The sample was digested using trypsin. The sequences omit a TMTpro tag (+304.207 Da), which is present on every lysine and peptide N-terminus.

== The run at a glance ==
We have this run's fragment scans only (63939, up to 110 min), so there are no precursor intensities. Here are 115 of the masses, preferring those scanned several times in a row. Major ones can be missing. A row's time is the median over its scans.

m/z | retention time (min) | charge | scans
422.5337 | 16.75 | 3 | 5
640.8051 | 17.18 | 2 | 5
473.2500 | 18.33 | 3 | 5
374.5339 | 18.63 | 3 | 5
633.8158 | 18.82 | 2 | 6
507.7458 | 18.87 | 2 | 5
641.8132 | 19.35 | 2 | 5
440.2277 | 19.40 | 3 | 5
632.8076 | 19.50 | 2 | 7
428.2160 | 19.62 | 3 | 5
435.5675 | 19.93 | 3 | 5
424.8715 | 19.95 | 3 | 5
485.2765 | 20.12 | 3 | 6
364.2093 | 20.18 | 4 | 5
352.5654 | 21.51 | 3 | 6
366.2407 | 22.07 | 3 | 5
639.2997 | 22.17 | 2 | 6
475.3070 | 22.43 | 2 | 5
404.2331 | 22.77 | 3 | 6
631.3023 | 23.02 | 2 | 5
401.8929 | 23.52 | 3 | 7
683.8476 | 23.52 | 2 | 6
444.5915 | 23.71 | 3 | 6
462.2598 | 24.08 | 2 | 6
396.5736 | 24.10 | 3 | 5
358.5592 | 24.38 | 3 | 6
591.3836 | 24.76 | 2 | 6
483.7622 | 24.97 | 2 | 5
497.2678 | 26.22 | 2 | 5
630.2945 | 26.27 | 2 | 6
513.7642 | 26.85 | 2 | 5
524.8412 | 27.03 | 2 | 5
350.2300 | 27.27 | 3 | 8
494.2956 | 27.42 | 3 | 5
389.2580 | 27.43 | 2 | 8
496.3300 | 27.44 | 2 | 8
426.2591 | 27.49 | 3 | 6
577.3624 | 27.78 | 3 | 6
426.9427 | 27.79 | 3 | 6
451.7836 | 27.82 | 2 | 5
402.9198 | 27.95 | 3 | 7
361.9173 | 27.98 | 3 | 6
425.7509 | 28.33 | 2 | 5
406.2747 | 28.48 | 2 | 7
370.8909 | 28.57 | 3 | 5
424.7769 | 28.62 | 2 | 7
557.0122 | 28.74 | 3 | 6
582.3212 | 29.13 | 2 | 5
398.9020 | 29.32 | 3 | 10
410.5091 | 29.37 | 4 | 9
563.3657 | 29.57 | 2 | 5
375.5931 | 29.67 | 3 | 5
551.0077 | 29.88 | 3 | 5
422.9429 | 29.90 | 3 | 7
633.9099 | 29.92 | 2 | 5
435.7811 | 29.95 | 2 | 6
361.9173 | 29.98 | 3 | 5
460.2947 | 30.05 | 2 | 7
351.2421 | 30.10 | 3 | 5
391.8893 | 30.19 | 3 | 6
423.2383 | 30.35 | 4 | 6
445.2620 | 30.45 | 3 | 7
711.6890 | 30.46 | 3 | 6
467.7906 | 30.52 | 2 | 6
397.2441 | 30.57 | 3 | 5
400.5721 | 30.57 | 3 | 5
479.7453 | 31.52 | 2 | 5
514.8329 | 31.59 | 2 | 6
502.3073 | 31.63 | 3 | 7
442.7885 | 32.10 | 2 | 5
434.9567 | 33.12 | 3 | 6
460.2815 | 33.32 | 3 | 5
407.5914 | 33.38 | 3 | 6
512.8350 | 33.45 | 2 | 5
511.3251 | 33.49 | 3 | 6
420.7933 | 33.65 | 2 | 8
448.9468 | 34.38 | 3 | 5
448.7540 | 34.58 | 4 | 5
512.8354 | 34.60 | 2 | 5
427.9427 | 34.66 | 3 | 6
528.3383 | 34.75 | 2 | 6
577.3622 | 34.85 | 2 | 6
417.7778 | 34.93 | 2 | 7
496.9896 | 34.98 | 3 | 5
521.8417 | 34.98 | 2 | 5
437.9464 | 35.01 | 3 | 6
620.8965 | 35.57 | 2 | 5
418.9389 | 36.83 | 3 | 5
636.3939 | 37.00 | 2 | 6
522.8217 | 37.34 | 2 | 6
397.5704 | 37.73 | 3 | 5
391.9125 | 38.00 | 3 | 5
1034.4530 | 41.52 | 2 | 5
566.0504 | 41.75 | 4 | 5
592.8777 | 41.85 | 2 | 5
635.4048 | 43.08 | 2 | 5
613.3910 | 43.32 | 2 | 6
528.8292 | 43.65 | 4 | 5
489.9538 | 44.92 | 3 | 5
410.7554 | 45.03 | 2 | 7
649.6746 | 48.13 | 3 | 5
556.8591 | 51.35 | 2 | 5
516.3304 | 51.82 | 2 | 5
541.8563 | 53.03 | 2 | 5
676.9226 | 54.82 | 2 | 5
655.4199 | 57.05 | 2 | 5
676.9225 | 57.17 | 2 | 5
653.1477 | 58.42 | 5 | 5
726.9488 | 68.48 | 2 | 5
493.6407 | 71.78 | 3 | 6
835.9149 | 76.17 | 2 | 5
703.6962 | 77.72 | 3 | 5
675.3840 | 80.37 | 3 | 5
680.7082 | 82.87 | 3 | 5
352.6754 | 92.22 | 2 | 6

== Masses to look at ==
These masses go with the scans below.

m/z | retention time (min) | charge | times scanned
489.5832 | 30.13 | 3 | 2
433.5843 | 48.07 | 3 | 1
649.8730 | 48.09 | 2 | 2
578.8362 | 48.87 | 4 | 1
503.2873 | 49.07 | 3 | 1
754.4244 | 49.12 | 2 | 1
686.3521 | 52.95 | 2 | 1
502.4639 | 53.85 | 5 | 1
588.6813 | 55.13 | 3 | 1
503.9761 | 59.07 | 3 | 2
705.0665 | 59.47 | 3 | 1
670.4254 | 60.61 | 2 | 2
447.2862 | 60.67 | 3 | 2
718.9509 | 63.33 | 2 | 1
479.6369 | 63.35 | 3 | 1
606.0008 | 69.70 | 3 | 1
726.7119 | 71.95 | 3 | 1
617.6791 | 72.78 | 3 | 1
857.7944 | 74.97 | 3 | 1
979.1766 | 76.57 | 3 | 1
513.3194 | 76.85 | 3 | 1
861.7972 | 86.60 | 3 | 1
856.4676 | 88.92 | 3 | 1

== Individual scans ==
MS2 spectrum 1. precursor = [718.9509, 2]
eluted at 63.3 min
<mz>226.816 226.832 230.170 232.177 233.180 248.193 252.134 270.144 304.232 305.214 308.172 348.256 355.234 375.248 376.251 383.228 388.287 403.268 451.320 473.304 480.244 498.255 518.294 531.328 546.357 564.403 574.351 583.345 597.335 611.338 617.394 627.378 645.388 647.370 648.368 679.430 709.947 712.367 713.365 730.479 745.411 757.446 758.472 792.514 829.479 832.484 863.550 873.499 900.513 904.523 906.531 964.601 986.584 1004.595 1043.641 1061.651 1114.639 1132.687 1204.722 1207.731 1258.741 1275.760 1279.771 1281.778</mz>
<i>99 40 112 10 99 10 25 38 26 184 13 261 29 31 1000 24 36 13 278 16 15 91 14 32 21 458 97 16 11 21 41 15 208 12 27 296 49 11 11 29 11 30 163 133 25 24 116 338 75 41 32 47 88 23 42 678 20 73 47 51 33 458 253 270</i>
Peak labels: 451.320 is y1 +K; 564.403 is y2 +L; 679.430 is y3 +D; 792.514 is y4 +I; 863.550 is y5 +A; 964.601 is y6 +T; 1061.651 is y7 +P; 531.328 is y7^2; 376.251 is b1 +A; 473.304 is b2 +P; 574.351 is b3 +T; 645.388 is b4 +A; 758.472 is b5 +I; 873.499 is b6 +D; 986.584 is b7 +L; 1043.641 is y7-18; 627.378 is b4-18; 348.256 is a1; 546.357 is a3; 617.394 is a4; 730.479 is a5; 709.947 is precursor-18^2; 252.134 is int(PTA-18); 270.144 is int(PTA); 383.228 is int(PTAI); 498.255 is int(PTAID); 611.338 is int(PTAIDL); 305.214 is cleaved tag
Possible sequences: {"APTAIDLK": "99%"}

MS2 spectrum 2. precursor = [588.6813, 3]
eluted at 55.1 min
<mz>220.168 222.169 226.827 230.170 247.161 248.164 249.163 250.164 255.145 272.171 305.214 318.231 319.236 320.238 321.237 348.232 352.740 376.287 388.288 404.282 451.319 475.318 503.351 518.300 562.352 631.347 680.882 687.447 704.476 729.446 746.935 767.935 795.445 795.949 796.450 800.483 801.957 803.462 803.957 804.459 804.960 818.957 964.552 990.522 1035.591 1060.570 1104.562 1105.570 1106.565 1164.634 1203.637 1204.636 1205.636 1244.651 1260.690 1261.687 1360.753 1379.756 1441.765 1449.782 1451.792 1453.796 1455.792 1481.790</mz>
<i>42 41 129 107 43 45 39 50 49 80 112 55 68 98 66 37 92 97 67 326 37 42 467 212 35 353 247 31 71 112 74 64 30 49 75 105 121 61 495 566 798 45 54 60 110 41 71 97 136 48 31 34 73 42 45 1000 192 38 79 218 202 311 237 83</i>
Peak labels: 272.171 is y2 +PR; 704.476 is y3 +K; 352.740 is y3^2; 964.552 is y5 +ME; 1035.591 is y6 +A; 518.300 is y6^2; 1164.634 is y7 +E; 1261.687 is y8 +P; 631.347 is y8^2; 1360.753 is y9 +V; 680.882 is y9^2; 404.282 is b1 +V; 503.351 is b2 +V; 729.446 is b4 +PE; 800.483 is b5 +A; 1060.570 is b7 +ME; 746.935 is b8^2 +K; 255.145 is y2-17; 687.447 is y3-17; 1244.651 is y8-17; 376.287 is a1; 562.352 is int(EK); 990.522 is int(PEAMEK); 305.214 is cleaved tag
Possible sequences: {"VVPEAMEKPR": "99%"}

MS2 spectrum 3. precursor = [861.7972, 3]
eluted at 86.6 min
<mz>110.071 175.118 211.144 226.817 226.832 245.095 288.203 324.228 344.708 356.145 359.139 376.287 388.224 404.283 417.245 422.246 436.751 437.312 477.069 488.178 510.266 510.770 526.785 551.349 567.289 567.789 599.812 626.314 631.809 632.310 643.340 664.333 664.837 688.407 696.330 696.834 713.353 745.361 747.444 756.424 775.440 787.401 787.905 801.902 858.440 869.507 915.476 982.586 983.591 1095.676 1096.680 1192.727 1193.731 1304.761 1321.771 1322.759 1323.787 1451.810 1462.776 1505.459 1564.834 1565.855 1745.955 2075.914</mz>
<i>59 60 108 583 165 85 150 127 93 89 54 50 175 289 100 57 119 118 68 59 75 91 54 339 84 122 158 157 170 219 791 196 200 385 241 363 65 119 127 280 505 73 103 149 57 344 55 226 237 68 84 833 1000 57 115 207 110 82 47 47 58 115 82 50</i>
Peak labels: 175.118 is y1 +R; 288.203 is y2 +L; 417.245 is y3 +E; 643.340 is y5 +PE; 756.424 is y6 +I; 869.507 is y7 +L; 982.586 is y8 +L; 1095.676 is y9 +L; 1192.727 is y10 +P; 1321.771 is y11 +E; 404.283 is b1 +V; 551.349 is b2 +F; 688.407 is b3 +H; 344.708 is b3^2; 775.440 is b4 +S; 388.224 is b4^2; 436.751 is b5^2 +P; 510.266 is b6^2 +M(ox); 567.289 is b7^2 +N; 631.809 is b8^2 +E; 696.330 is b9^2 +E; 626.314 is y5-17; 376.287 is a1; 747.444 is a4; 211.144 is int(PL); 245.095 is int(PM(ox)); 324.228 is int(PLL); 356.145 is int(EEP); 359.139 is int(PM(ox)N); 437.312 is int(PLLL); 488.178 is int(PM(ox)NE); 110.071 is imm(H); 510.770 is b6^2+i; 632.310 is b8^2+i; 696.834 is b9^2+i; 983.591 is y8+i; 1096.680 is y9+i; 1193.731 is y10+i
Possible sequences: {"VFHSPM(ox)NEEPLLLIPEELR": "99%"}

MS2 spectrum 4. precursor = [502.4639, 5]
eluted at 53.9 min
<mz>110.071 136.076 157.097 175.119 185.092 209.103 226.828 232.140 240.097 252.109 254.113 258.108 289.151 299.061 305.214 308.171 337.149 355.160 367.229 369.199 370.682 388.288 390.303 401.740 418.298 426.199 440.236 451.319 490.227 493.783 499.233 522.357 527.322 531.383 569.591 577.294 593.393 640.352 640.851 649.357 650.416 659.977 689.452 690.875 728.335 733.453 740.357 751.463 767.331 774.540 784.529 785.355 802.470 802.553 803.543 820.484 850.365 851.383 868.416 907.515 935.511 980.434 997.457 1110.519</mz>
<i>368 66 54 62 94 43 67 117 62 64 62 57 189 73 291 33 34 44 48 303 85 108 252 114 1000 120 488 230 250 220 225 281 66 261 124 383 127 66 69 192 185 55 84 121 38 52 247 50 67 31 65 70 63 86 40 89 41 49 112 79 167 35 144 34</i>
Peak labels: 175.119 is y1 +R; 232.140 is y2 +G; 369.199 is y3 +H; 440.236 is y4 +A; 577.294 is y5 +H; 289.151 is y5^2; 740.357 is y6 +Y; 370.682 is y6^2; 868.416 is y7 +Q; 997.457 is y8 +E; 499.233 is y8^2; 728.335 is y12^2; 785.355 is y13^2 +N; 569.591 is y14^3 +H; 659.977 is y17^3 +TGI; 418.298 is b1 +L; 531.383 is b2 +L; 689.452 is b4 +TG; 527.322 is b7^2 +IHN; 649.357 is b9^2 +ED; 851.383 is y7-17; 426.199 is y7-17^2; 980.434 is y8-17; 490.227 is y8-18^2; 784.529 is b5-18; 640.352 is b9-18^2; 690.875 is b10-18^2; 390.303 is a1; 209.103 is int(HA); 240.097 is int(EQ-18); 252.109 is int(HN); 258.108 is int(EQ); 308.171 is int(GIH); 110.071 is imm(H); 136.076 is imm(Y); 305.214 is cleaved tag; 640.851 is b9-18^2+i
Possible sequences: {"LLTGIHNEDTIEQYHAHGR": "99%"}

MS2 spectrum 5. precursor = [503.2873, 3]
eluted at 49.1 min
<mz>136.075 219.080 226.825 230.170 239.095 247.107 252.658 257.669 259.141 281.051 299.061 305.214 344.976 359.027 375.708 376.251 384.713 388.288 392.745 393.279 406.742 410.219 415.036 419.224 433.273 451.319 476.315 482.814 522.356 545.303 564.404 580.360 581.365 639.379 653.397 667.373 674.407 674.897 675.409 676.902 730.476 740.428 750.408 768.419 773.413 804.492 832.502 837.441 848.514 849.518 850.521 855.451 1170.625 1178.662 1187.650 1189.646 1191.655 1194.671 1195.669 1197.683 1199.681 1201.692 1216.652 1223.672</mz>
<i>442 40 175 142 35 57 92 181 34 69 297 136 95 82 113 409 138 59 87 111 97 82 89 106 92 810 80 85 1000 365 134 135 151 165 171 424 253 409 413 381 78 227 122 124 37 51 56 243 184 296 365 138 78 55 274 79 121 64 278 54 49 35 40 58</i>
Peak labels: 451.319 is y1 +K; 522.356 is y2 +A; 653.397 is y3 +M; 740.428 is y4 +S; 376.251 is b1 +A; 667.373 is b3 +QY; 768.419 is b4 +T; 855.451 is b5 +S; 750.408 is b4-18; 837.441 is b5-18; 476.315 is a2; 639.379 is a3; 136.075 is imm(Y); 305.214 is cleaved tag
Possible sequences: {"AQYTSMAK": "99%"}

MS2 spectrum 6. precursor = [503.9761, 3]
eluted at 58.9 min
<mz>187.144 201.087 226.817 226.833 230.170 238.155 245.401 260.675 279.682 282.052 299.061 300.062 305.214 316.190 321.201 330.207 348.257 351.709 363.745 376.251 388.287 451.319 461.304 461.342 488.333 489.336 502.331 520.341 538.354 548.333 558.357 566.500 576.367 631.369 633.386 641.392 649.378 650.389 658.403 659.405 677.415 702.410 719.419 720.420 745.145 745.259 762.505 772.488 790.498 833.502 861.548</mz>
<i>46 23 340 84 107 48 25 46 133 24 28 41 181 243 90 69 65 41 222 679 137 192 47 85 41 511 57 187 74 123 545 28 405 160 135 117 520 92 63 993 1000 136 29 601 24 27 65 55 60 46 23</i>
Peak labels: 451.319 is y1 +K; 520.341 is y2 +S(-h2o); 260.675 is y2^2; 649.378 is y3 +E; 720.420 is y4 +A; 833.502 is y5 +I; 376.251 is b1 +A; 489.336 is b2 +I; 576.367 is b3 +S; 677.415 is b4 +T; 790.498 is b5 +I; 502.331 is y2-18; 631.369 is y3-18; 316.190 is y3-18^2; 702.410 is y4-18; 351.709 is y4-18^2; 558.357 is b3-18; 659.405 is b4-18; 772.488 is b5-18; 348.257 is a1; 461.342 is a2; 762.505 is a5; 201.087 is int(AE); 305.214 is cleaved tag
Possible sequences: {"AISTIAES(-h2o)K": "85%"}

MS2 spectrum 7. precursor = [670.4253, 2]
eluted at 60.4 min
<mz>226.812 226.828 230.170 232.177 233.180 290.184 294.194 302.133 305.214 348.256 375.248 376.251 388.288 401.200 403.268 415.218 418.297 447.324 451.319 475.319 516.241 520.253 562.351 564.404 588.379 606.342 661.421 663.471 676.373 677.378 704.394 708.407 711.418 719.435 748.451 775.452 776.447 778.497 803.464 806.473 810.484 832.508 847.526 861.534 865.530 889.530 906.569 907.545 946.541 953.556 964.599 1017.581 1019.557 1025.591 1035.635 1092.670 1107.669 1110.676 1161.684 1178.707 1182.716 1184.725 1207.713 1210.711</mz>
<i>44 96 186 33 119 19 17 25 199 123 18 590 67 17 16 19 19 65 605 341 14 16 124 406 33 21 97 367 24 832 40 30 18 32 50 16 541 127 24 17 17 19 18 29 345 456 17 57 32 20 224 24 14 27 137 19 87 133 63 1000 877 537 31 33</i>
Peak labels: 451.319 is y1 +K; 564.404 is y2 +L; 663.471 is y3 +V; 778.497 is y4 +D; 865.530 is y5 +S; 964.599 is y6 +V; 376.251 is b1 +A; 475.319 is b2 +V; 562.351 is b3 +S; 677.378 is b4 +D; 776.447 is b5 +V; 889.530 is b6 +L; 847.526 is y5-18; 348.256 is a1; 447.324 is a2; 748.451 is a5; 861.534 is a6; 661.421 is precursor-18^2; 302.133 is int(VSD); 401.200 is int(VSDV); 415.218 is int(SDVL); 305.214 is cleaved tag
Possible sequences: {"AVSDVLK": "99%"}

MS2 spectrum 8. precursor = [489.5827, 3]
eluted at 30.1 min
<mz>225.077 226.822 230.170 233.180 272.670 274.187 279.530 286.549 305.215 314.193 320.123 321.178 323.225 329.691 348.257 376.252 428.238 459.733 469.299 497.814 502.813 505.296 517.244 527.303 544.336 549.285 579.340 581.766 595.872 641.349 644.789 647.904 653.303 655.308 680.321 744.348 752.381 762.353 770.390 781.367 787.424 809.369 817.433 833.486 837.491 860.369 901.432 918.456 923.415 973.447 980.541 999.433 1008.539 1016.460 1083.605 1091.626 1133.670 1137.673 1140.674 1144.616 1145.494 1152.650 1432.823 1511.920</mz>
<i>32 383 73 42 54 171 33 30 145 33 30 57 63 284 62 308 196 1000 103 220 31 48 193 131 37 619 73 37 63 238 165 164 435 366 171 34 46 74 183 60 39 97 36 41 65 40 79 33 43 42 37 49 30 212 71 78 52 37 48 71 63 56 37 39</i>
Peak labels: 544.336 is y4; 272.670 is y4^2; 329.691 is y5^2 +N; 787.424 is y6 +E; 918.456 is y7 +M; 459.733 is y7^2; 517.244 is y8^2 +D; 549.285 is b2 +ED; 680.321 is b3 +M; 809.369 is b4 +E; 923.415 is b5 +N; 314.193 is y2-17; 428.238 is y3-17; 527.303 is y4-17; 641.349 is y5-17; 321.178 is y5-17^2; 770.390 is y6-17; 901.432 is y7-17; 1016.460 is y8-17; 305.215 is cleaved tag
Possible sequences: {"EDMENVNRR": "99%"}

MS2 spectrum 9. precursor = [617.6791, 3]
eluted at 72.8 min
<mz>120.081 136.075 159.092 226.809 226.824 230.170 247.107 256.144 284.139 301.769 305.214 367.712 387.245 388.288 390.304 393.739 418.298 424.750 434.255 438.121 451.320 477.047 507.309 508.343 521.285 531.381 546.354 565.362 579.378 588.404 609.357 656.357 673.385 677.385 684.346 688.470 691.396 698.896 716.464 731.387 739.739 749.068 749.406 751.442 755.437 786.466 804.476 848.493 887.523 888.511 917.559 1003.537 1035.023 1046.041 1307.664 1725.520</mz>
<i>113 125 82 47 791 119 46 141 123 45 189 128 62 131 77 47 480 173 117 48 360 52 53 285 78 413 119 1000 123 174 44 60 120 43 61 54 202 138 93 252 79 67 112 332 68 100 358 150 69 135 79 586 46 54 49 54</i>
Peak labels: 451.320 is y1 +K; 508.343 is y2 +G; 565.362 is y3 +G; 751.442 is y4 +W; 848.493 is y5 +P; 424.750 is y5^2; 418.298 is b1 +L; 531.381 is b2 +I; 588.404 is b3 +G; 716.464 is b4 +Q; 888.511 is b6 +GD; 1003.537 is b7 +D; 367.712 is y4-17^2; 390.304 is a1; 688.470 is a4; 256.144 is int(PW-28); 284.139 is int(PW); 159.092 is imm(W); 305.214 is cleaved tag
Possible sequences: {"LIGQGDDPWGGK": "99%"}

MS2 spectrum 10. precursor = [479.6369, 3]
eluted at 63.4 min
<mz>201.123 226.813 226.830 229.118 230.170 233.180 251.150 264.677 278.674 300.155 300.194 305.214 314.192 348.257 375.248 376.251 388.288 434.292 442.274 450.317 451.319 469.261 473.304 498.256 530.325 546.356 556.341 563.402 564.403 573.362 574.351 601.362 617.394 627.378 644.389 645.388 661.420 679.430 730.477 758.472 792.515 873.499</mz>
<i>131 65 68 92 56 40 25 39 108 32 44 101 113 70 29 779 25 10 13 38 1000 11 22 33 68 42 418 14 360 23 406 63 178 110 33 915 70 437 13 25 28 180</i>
The same neutral mass as scan 1, at another charge and at about the same time. The peaks in common include that scan's b3, b4, b5, b6, y1, y2, y3 and y4.
Peak labels: 451.319 is y1 +K; 564.403 is y2 +L; 679.430 is y3 +D; 792.515 is y4 +I; 376.251 is b1 +A; 473.304 is b2 +P; 574.351 is b3 +T; 645.388 is b4 +A; 758.472 is b5 +I; 873.499 is b6 +D; 434.292 is y1-17; 661.420 is y3-18; 556.341 is b3-18; 627.378 is b4-18; 348.257 is a1; 546.356 is a3; 617.394 is a4; 730.477 is a5; 201.123 is int(ID-28); 229.118 is int(ID); 300.155 is int(AID); 498.256 is int(PTAID); 305.214 is cleaved tag
Possible sequences: {"APTAIDLK": "99%"}

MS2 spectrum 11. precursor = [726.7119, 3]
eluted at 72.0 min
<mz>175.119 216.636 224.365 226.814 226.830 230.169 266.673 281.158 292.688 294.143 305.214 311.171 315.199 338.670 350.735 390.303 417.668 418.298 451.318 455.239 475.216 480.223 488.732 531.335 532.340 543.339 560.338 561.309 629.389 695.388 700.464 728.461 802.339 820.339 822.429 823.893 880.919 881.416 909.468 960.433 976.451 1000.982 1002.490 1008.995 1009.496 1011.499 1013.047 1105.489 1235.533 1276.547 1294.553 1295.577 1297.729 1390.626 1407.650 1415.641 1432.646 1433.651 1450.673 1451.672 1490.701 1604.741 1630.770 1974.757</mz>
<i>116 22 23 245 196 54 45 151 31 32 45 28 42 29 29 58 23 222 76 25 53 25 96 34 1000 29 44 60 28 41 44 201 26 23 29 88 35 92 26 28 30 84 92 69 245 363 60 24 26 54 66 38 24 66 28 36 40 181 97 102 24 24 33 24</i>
Peak labels: 175.119 is y1 +R; 216.636 is y3^2 +TR; 561.309 is y4 +E; 281.158 is y4^2; 338.670 is y5^2 +D; 976.451 is y7 +WN; 488.732 is y7^2; 1105.489 is y8 +E; 1450.673 is y11 +PTF; 823.893 is y13^2 +PV; 880.919 is y14^2 +N; 418.298 is b1 +I; 532.340 is b2 +N; 629.389 is b3 +P; 728.461 is b4 +V; 480.223 is y7-17^2; 1235.533 is y9-17; 1432.646 is y11-18; 1433.651 is y11-17; 390.303 is a1; 700.464 is a4; 311.171 is int(NPV); 475.216 is int(PTFE); 305.214 is cleaved tag; 1451.672 is y11+i
Possible sequences: {"INPVPTFEWNDETRR": "99%"}

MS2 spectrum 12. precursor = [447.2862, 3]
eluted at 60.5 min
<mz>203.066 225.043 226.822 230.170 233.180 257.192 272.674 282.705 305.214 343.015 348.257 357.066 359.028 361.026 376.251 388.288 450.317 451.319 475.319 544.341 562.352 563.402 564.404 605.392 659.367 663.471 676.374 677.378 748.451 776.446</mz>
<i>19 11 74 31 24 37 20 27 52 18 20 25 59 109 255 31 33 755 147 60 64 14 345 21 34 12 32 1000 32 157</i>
The same neutral mass as scan 7, in a different charge state and at about the same time. The peaks in common include scan 7's b1, b2, b3, b4, b5, y1, y2 and y3.
Peak labels: 451.319 is y1 +K; 564.404 is y2 +L; 282.705 is y2^2; 663.471 is y3 +V; 376.251 is b1 +A; 475.319 is b2 +V; 562.352 is b3 +S; 677.378 is b4 +D; 776.446 is b5 +V; 544.341 is b3-18; 659.367 is b4-18; 348.257 is a1; 748.451 is a5; 203.066 is int(SD); 305.214 is cleaved tag
Possible sequences: {"AVSDVLK": "98%"}

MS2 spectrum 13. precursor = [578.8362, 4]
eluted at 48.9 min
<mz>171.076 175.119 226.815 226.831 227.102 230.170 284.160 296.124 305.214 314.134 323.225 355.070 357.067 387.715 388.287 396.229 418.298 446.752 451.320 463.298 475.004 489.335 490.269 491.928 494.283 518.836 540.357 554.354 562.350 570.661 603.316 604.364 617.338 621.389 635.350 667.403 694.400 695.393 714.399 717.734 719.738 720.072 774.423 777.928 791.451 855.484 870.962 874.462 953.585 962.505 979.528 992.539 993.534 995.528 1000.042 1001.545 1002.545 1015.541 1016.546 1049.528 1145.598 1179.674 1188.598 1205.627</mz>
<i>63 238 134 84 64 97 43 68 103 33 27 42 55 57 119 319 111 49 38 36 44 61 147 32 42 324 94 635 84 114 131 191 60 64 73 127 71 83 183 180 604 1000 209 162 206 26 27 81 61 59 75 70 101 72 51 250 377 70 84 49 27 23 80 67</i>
Peak labels: 175.119 is y1 +R; 494.283 is y3 +YR; 694.400 is y5 +TV; 791.451 is y6 +P; 396.229 is y6^2; 446.752 is y7^2 +T; 979.528 is y8 +S; 490.269 is y8^2; 1205.627 is y10 +PE; 603.316 is y10^2; 418.298 is b1 +L; 489.335 is b2 +A; 604.364 is b3 +D; 518.836 is b4^2 +K; 554.354 is b5^2 +A; 667.403 is b7^2 +PE; 774.423 is y6-17; 387.715 is y6-17^2; 962.505 is y8-17; 1188.598 is y10-17; 296.124 is int(PES-18); 314.134 is int(PES); 617.338 is int(PTVYR); 305.214 is cleaved tag
Possible sequences: {"LADKAPESTPTVYRR": "99%"}

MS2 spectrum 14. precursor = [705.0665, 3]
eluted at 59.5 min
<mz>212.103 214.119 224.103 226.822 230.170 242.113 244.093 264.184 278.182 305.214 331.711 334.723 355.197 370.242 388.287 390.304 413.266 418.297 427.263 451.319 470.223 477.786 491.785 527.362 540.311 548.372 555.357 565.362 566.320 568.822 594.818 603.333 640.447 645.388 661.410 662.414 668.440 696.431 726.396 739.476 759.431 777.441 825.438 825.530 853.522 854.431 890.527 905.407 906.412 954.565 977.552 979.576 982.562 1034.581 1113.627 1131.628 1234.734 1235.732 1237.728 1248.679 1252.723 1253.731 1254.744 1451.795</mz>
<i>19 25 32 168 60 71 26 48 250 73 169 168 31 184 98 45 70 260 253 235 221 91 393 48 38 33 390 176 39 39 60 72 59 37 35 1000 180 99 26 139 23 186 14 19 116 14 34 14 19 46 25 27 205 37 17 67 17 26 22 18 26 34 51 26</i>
Peak labels: 451.319 is y1 +K; 565.362 is y2 +N; 662.414 is y3 +P; 331.711 is y3^2; 777.441 is y4 +D; 890.527 is y5 +L; 977.552 is y6 +S; 1034.581 is y7 +G; 1131.628 is y8 +P; 566.320 is y8^2; 418.297 is b1 +L; 555.357 is b2 +H; 278.182 is b2^2; 668.440 is b3 +L; 334.723 is b3^2; 739.476 is b4 +A; 370.242 is b4^2; 853.522 is b5 +N; 427.263 is b5^2; 982.562 is b6 +E; 491.785 is b6^2; 540.311 is b7^2 +P; 568.822 is b8^2 +G; 726.396 is b11^2 +SLD; 645.388 is y3-17; 759.431 is y4-18; 1113.627 is y8-18; 603.333 is b9-18^2; 390.304 is a1; 527.362 is a2; 640.447 is a3; 825.530 is a5; 954.565 is a6; 212.103 is int(PN); 224.103 is int(PGS-18); 242.113 is int(PGS); 244.093 is int(NE); 355.197 is int(PGSL); 470.223 is int(PGSLD); 305.214 is cleaved tag
Possible sequences: {"LHLANEPGSLDPNK": "99%"}

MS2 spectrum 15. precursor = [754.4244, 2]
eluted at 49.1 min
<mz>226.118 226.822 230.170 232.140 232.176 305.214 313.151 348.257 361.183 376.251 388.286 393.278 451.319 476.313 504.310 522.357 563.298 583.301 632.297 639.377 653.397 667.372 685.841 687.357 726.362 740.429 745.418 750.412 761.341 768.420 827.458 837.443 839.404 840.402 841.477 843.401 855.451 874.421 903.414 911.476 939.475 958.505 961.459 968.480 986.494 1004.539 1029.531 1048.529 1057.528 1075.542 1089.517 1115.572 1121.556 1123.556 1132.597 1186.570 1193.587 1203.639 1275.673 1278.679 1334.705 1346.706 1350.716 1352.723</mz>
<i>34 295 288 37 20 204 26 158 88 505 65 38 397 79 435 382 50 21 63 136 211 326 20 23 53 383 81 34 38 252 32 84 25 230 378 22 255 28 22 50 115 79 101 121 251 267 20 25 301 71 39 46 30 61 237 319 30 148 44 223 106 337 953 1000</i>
The same neutral mass as scan 5, in a different charge state and at about the same time. Shared peaks include that scan's b1, b3, b4, b5, y1, y2, y3 and y4.
Peak labels: 451.319 is y1 +K; 522.357 is y2 +A; 653.397 is y3 +M; 740.429 is y4 +S; 841.477 is y5 +T; 1004.539 is y6 +Y; 1132.597 is y7 +Q; 376.251 is b1 +A; 504.310 is b2 +Q; 667.372 is b3 +Y; 768.420 is b4 +T; 855.451 is b5 +S; 986.494 is b6 +M; 1057.528 is b7 +A; 1115.572 is y7-17; 750.412 is b4-18; 837.443 is b5-18; 968.480 is b6-18; 348.257 is a1; 476.313 is a2; 639.377 is a3; 827.458 is a5; 1029.531 is a7; 745.418 is precursor-18^2; 305.214 is cleaved tag
Possible sequences: {"AQYTSMAK": "99%"}
Probably mixed in: EEYNVHPQSIEGVDEGR (3+, m/z 754.70): 232.140 is y2; 361.183 is y3; 563.298 is b2; 632.297 is y6; 726.362 is b3; 761.341 is y7; 840.402 is b4; 874.421 is y8; 939.475 is b5; 961.459 is y9; 1089.517 is y10; 1186.570 is y11

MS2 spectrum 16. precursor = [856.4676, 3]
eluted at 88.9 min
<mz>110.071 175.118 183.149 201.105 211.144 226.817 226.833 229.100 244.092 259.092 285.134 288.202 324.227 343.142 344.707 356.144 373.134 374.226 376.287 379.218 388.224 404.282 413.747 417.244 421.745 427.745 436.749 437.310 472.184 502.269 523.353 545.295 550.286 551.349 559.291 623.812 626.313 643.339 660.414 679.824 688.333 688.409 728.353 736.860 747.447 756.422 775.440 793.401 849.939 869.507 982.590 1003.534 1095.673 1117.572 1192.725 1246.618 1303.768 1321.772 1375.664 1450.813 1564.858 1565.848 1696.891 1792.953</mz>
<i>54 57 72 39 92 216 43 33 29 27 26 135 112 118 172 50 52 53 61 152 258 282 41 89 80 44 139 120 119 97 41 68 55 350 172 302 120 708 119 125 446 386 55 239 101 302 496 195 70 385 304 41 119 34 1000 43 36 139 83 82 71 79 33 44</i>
Relative to scan 3, the neutral mass is about 15.99 Da lighter. Shared peaks include scan 3's y3, y5, y6, y7, y8, y9, y10 and y11. Moved by the same mass, divided by the ion's charge: scan 3's b6^2 to 502.269, b7^2 to 559.291, b8^2 to 623.812, b9^2 to 688.333.
Peak labels: 175.118 is y1 +R; 288.202 is y2 +L; 417.244 is y3 +E; 643.339 is y5 +PE; 756.422 is y6 +I; 869.507 is y7 +L; 982.590 is y8 +L; 1095.673 is y9 +L; 1192.725 is y10 +P; 1321.772 is y11 +E; 1450.813 is y12 +E; 1564.858 is y13 +N; 1792.953 is y15 +PM; 404.282 is b1 +V; 551.349 is b2 +F; 688.409 is b3 +H; 344.707 is b3^2; 775.440 is b4 +S; 388.224 is b4^2; 436.749 is b5^2 +P; 1003.534 is b6 +M; 502.269 is b6^2; 1117.572 is b7 +N; 559.291 is b7^2; 1246.618 is b8 +E; 623.812 is b8^2; 1375.664 is b9 +E; 688.333 is b9^2; 736.860 is b10^2 +P; 793.401 is b11^2 +L; 849.939 is b12^2 +L; 626.313 is y5-17; 1303.768 is y11-18; 379.218 is b4-18^2; 427.745 is b5-18^2; 550.286 is b7-18^2; 679.824 is b9-17^2; 728.353 is b10-17^2; 376.287 is a1; 523.353 is a2; 660.414 is a3; 747.447 is a4; 183.149 is int(PL-28); 201.105 is int(PM-28); 211.144 is int(PL); 229.100 is int(PM); 244.092 is int(NE); 259.092 is int(EE); 285.134 is int(FH); 324.227 is int(PLL); 343.142 is int(PMN); 356.144 is int(EEP); 373.134 is int(NEE); 437.310 is int(PLLL); 472.184 is int(PMNE); 110.071 is imm(H); 1565.848 is y13+i
Possible sequences: {"VFHSPMNEEPLLLIPEELR": "99%"}

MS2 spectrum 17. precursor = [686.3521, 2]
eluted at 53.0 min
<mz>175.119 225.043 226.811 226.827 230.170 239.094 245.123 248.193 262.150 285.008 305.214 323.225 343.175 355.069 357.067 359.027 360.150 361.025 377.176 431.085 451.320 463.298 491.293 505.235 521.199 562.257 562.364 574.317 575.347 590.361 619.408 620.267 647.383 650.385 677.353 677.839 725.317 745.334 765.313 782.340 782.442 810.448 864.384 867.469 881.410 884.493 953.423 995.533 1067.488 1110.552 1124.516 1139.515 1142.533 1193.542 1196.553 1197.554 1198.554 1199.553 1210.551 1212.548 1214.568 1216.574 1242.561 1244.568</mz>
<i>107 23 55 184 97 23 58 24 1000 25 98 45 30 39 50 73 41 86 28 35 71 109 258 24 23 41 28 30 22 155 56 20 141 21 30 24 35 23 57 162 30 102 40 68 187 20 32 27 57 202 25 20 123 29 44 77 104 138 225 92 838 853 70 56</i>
Peak labels: 175.119 is y1 +R; 262.150 is y2 +S; 377.176 is y3 +D; 505.235 is y4 +Q; 562.257 is y5 +G; 725.317 is y6 +Y; 782.340 is y7 +G; 881.410 is y8 +V; 491.293 is b1 +W; 590.361 is b2 +V; 647.383 is b3 +G; 810.448 is b4 +Y; 867.469 is b5 +G; 995.533 is b6 +Q; 1110.552 is b7 +D; 245.123 is y2-17; 360.150 is y3-17; 765.313 is y7-17; 864.384 is y8-17; 463.298 is a1; 562.364 is a2; 677.353 is precursor-18^2; 677.839 is precursor-17^2; 305.214 is cleaved tag
Possible sequences: {"WVGYGQDSR": "99%"}

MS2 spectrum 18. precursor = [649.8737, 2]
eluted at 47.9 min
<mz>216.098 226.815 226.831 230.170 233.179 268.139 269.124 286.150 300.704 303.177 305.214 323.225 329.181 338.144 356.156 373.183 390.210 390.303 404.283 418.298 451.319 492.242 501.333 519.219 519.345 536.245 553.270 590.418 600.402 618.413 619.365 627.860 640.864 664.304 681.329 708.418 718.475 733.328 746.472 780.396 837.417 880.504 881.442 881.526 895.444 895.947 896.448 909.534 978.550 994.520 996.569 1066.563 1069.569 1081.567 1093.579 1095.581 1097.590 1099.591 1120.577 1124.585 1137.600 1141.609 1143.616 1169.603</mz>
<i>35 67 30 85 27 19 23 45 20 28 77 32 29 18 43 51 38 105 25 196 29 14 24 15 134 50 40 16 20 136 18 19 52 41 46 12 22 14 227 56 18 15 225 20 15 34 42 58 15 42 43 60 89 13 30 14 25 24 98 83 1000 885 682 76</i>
Peak labels: 303.177 is y2 +QR; 390.210 is y3 +S; 553.270 is y4 +Y; 681.329 is y5 +Q; 780.396 is y6 +V; 881.442 is y7 +T; 418.298 is b1 +I; 519.345 is b2 +T; 618.413 is b3 +V; 746.472 is b4 +Q; 909.534 is b5 +Y; 996.569 is b6 +S; 286.150 is y2-17; 373.183 is y3-17; 536.245 is y4-17; 664.304 is y5-17; 501.333 is b2-18; 600.402 is b3-18; 978.550 is b6-18; 390.303 is a1; 590.418 is a3; 718.475 is a4; 640.864 is precursor-18^2; 329.181 is int(TVQ); 492.242 is int(TVQY); 305.214 is cleaved tag
Possible sequences: {"ITVQYSQR": "99%"}

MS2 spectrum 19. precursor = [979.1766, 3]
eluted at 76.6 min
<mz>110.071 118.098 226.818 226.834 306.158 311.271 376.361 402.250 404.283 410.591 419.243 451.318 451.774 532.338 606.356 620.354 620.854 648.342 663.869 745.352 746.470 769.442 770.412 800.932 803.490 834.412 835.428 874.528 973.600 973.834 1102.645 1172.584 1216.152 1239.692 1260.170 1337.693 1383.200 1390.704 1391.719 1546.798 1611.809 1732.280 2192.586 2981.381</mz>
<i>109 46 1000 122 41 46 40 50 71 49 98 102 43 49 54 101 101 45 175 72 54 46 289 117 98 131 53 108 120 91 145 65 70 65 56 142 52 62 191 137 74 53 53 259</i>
Peak labels: 834.412 is y7; 404.283 is b1 +V; 532.338 is b2 +Q; 746.470 is b4 +TL; 803.490 is b5 +G; 874.528 is b6 +A; 973.600 is b7 +V; 1102.645 is b8 +E; 1239.692 is b9 +H; 620.354 is b9^2; 663.869 is b10^2 +S; 1337.693 is b22^2; 770.412 is y7-64; 1172.584 is y11-64; 110.071 is imm(H); 620.854 is b9^2+i
Possible sequences: {"VQTLGAVEHSPLYTSVDPLQSM(ox)SR": "90%"}

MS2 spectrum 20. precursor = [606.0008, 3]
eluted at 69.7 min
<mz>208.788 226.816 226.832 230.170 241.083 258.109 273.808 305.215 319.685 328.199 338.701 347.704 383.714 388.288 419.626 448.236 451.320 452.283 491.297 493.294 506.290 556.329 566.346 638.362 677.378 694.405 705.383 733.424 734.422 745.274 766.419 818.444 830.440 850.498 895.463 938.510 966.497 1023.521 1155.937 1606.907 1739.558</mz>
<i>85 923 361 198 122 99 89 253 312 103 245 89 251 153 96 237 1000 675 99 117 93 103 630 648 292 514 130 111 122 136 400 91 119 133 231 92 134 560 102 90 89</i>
Peak labels: 451.320 is y1 +K; 566.346 is y2 +D; 694.405 is y3 +Q; 347.704 is y3^2; 850.498 is y5 +GV; 452.283 is b1 +F; 638.362 is b2 +W; 766.419 is b3 +Q; 895.463 is b4 +E; 966.497 is b5 +A; 1023.521 is b6 +G; 677.378 is y3-17; 338.701 is y3-18^2; 938.510 is a5; 258.109 is int(QE); 305.215 is cleaved tag
Possible sequences: {"FWQEAGVQDK": "99%"}

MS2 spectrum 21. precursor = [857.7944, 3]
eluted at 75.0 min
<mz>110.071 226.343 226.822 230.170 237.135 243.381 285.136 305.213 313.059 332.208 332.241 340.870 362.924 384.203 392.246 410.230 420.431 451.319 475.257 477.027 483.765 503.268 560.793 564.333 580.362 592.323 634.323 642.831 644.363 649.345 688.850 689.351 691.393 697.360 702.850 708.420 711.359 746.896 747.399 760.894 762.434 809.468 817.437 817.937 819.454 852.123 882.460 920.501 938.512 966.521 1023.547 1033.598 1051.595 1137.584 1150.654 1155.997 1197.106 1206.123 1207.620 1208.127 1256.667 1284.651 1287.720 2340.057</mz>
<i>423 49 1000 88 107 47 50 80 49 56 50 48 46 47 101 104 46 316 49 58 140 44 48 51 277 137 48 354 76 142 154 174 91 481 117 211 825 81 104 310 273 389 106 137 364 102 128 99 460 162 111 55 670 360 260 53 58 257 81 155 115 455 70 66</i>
Peak labels: 451.319 is y1 +K; 580.362 is y2 +E; 708.420 is y3 +Q; 809.468 is y4 +T; 938.512 is y5 +E; 1051.595 is y6 +I; 1150.654 is y7 +V; 1287.720 is y8 +H; 644.363 is y8^2; 392.246 is b1 +S; 592.323 is b3 +AE; 649.345 is b4 +G; 762.434 is b5 +L; 819.454 is b6 +G; 966.521 is b7 +F; 1023.547 is b8 +G; 1137.584 is b9 +N; 1284.651 is b10 +F; 711.359 is b11^2 +H; 760.894 is b12^2 +V; 817.437 is b13^2 +I; 691.393 is y3-17; 920.501 is y5-18; 702.850 is b11-17^2; 564.333 is a3; 852.123 is precursor-17^3; 237.135 is int(HV); 285.136 is int(FH); 384.203 is int(FHV); 110.071 is imm(H); 305.213 is cleaved tag; 817.937 is b13^2+i
Possible sequences: {"SAEGLGFGNFHVIETQEK": "99%"}

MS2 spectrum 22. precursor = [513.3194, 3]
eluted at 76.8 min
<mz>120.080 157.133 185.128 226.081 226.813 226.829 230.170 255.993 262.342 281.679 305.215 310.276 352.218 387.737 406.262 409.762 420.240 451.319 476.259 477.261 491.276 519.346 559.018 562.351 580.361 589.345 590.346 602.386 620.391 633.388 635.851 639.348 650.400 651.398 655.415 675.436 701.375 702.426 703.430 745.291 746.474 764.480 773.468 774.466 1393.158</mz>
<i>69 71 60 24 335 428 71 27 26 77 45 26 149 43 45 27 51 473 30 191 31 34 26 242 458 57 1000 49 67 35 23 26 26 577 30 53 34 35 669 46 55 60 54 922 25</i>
Peak labels: 451.319 is y1 +K; 580.361 is y2 +E; 651.398 is y3 +A; 764.480 is y4 +I; 420.240 is b1 +D; 477.261 is b2 +G; 590.346 is b3 +L; 703.430 is b4 +L; 774.466 is b5 +A; 281.679 is y2-18^2; 633.388 is y3-18; 746.474 is y4-18; 562.351 is a3; 675.436 is a4; 157.133 is int(LA-28); 185.128 is int(LA); 305.215 is cleaved tag
Possible sequences: {"DGLLAIAEK": "99%"}

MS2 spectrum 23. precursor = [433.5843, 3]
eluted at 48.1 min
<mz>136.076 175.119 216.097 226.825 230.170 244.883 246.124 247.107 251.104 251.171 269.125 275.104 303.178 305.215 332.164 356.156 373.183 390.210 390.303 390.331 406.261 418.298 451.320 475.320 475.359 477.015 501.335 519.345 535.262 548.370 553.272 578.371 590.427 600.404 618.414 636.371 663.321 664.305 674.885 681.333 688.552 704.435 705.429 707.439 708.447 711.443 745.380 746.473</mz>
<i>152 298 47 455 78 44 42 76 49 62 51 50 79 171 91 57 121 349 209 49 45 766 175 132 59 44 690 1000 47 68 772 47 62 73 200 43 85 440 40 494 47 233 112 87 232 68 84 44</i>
Same neutral mass as scan 18, at another charge and at about the same time. The peaks in common include scan 18's b1, b2, b3, b4, y2, y3, y4 and y5.
Peak labels: 175.119 is y1 +R; 303.178 is y2 +Q; 390.210 is y3 +S; 553.272 is y4 +Y; 681.333 is y5 +Q; 418.298 is b1 +I; 519.345 is b2 +T; 618.414 is b3 +V; 746.473 is b4 +Q; 373.183 is y3-17; 535.262 is y4-18; 663.321 is y5-18; 664.305 is y5-17; 332.164 is y5-18^2; 501.335 is b2-18; 600.404 is b3-18; 390.303 is a1; 216.097 is int(SQ); 251.104 is int(YS); 136.076 is imm(Y); 305.215 is cleaved tag
Possible sequences: {"ITVQYSQR": "99%"}

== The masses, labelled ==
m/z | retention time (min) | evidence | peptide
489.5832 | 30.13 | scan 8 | EDMENVNRR
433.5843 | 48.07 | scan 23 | ITVQYSQR
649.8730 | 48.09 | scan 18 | ITVQYSQR
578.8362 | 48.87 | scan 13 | LADKAPESTPTVYRR
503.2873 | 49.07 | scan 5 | AQYTSMAK
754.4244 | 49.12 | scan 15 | AQYTSMAK
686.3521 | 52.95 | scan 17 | WVGYGQDSR
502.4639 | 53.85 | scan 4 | LLTGIHNEDTIEQYHAHGR
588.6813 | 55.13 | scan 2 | VVPEAMEKPR
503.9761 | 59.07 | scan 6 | AISTIAES(-h2o)K
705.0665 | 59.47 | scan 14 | LHLANEPGSLDPNK
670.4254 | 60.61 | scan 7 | AVSDVLK
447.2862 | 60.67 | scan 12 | AVSDVLK
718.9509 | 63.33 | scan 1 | APTAIDLK
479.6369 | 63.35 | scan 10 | APTAIDLK
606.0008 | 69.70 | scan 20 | FWQEAGVQDK
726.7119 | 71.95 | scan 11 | INPVPTFEWNDETRR
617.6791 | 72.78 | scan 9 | LIGQGDDPWGGK
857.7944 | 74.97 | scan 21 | SAEGLGFGNFHVIETQEK
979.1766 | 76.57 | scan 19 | VQTLGAVEHSPLYTSVDPLQSM(ox)SR
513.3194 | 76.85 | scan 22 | DGLLAIAEK
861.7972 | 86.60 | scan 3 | VFHSPM(ox)NEEPLLLIPEELR
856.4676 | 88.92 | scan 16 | VFHSPMNEEPLLLIPEELR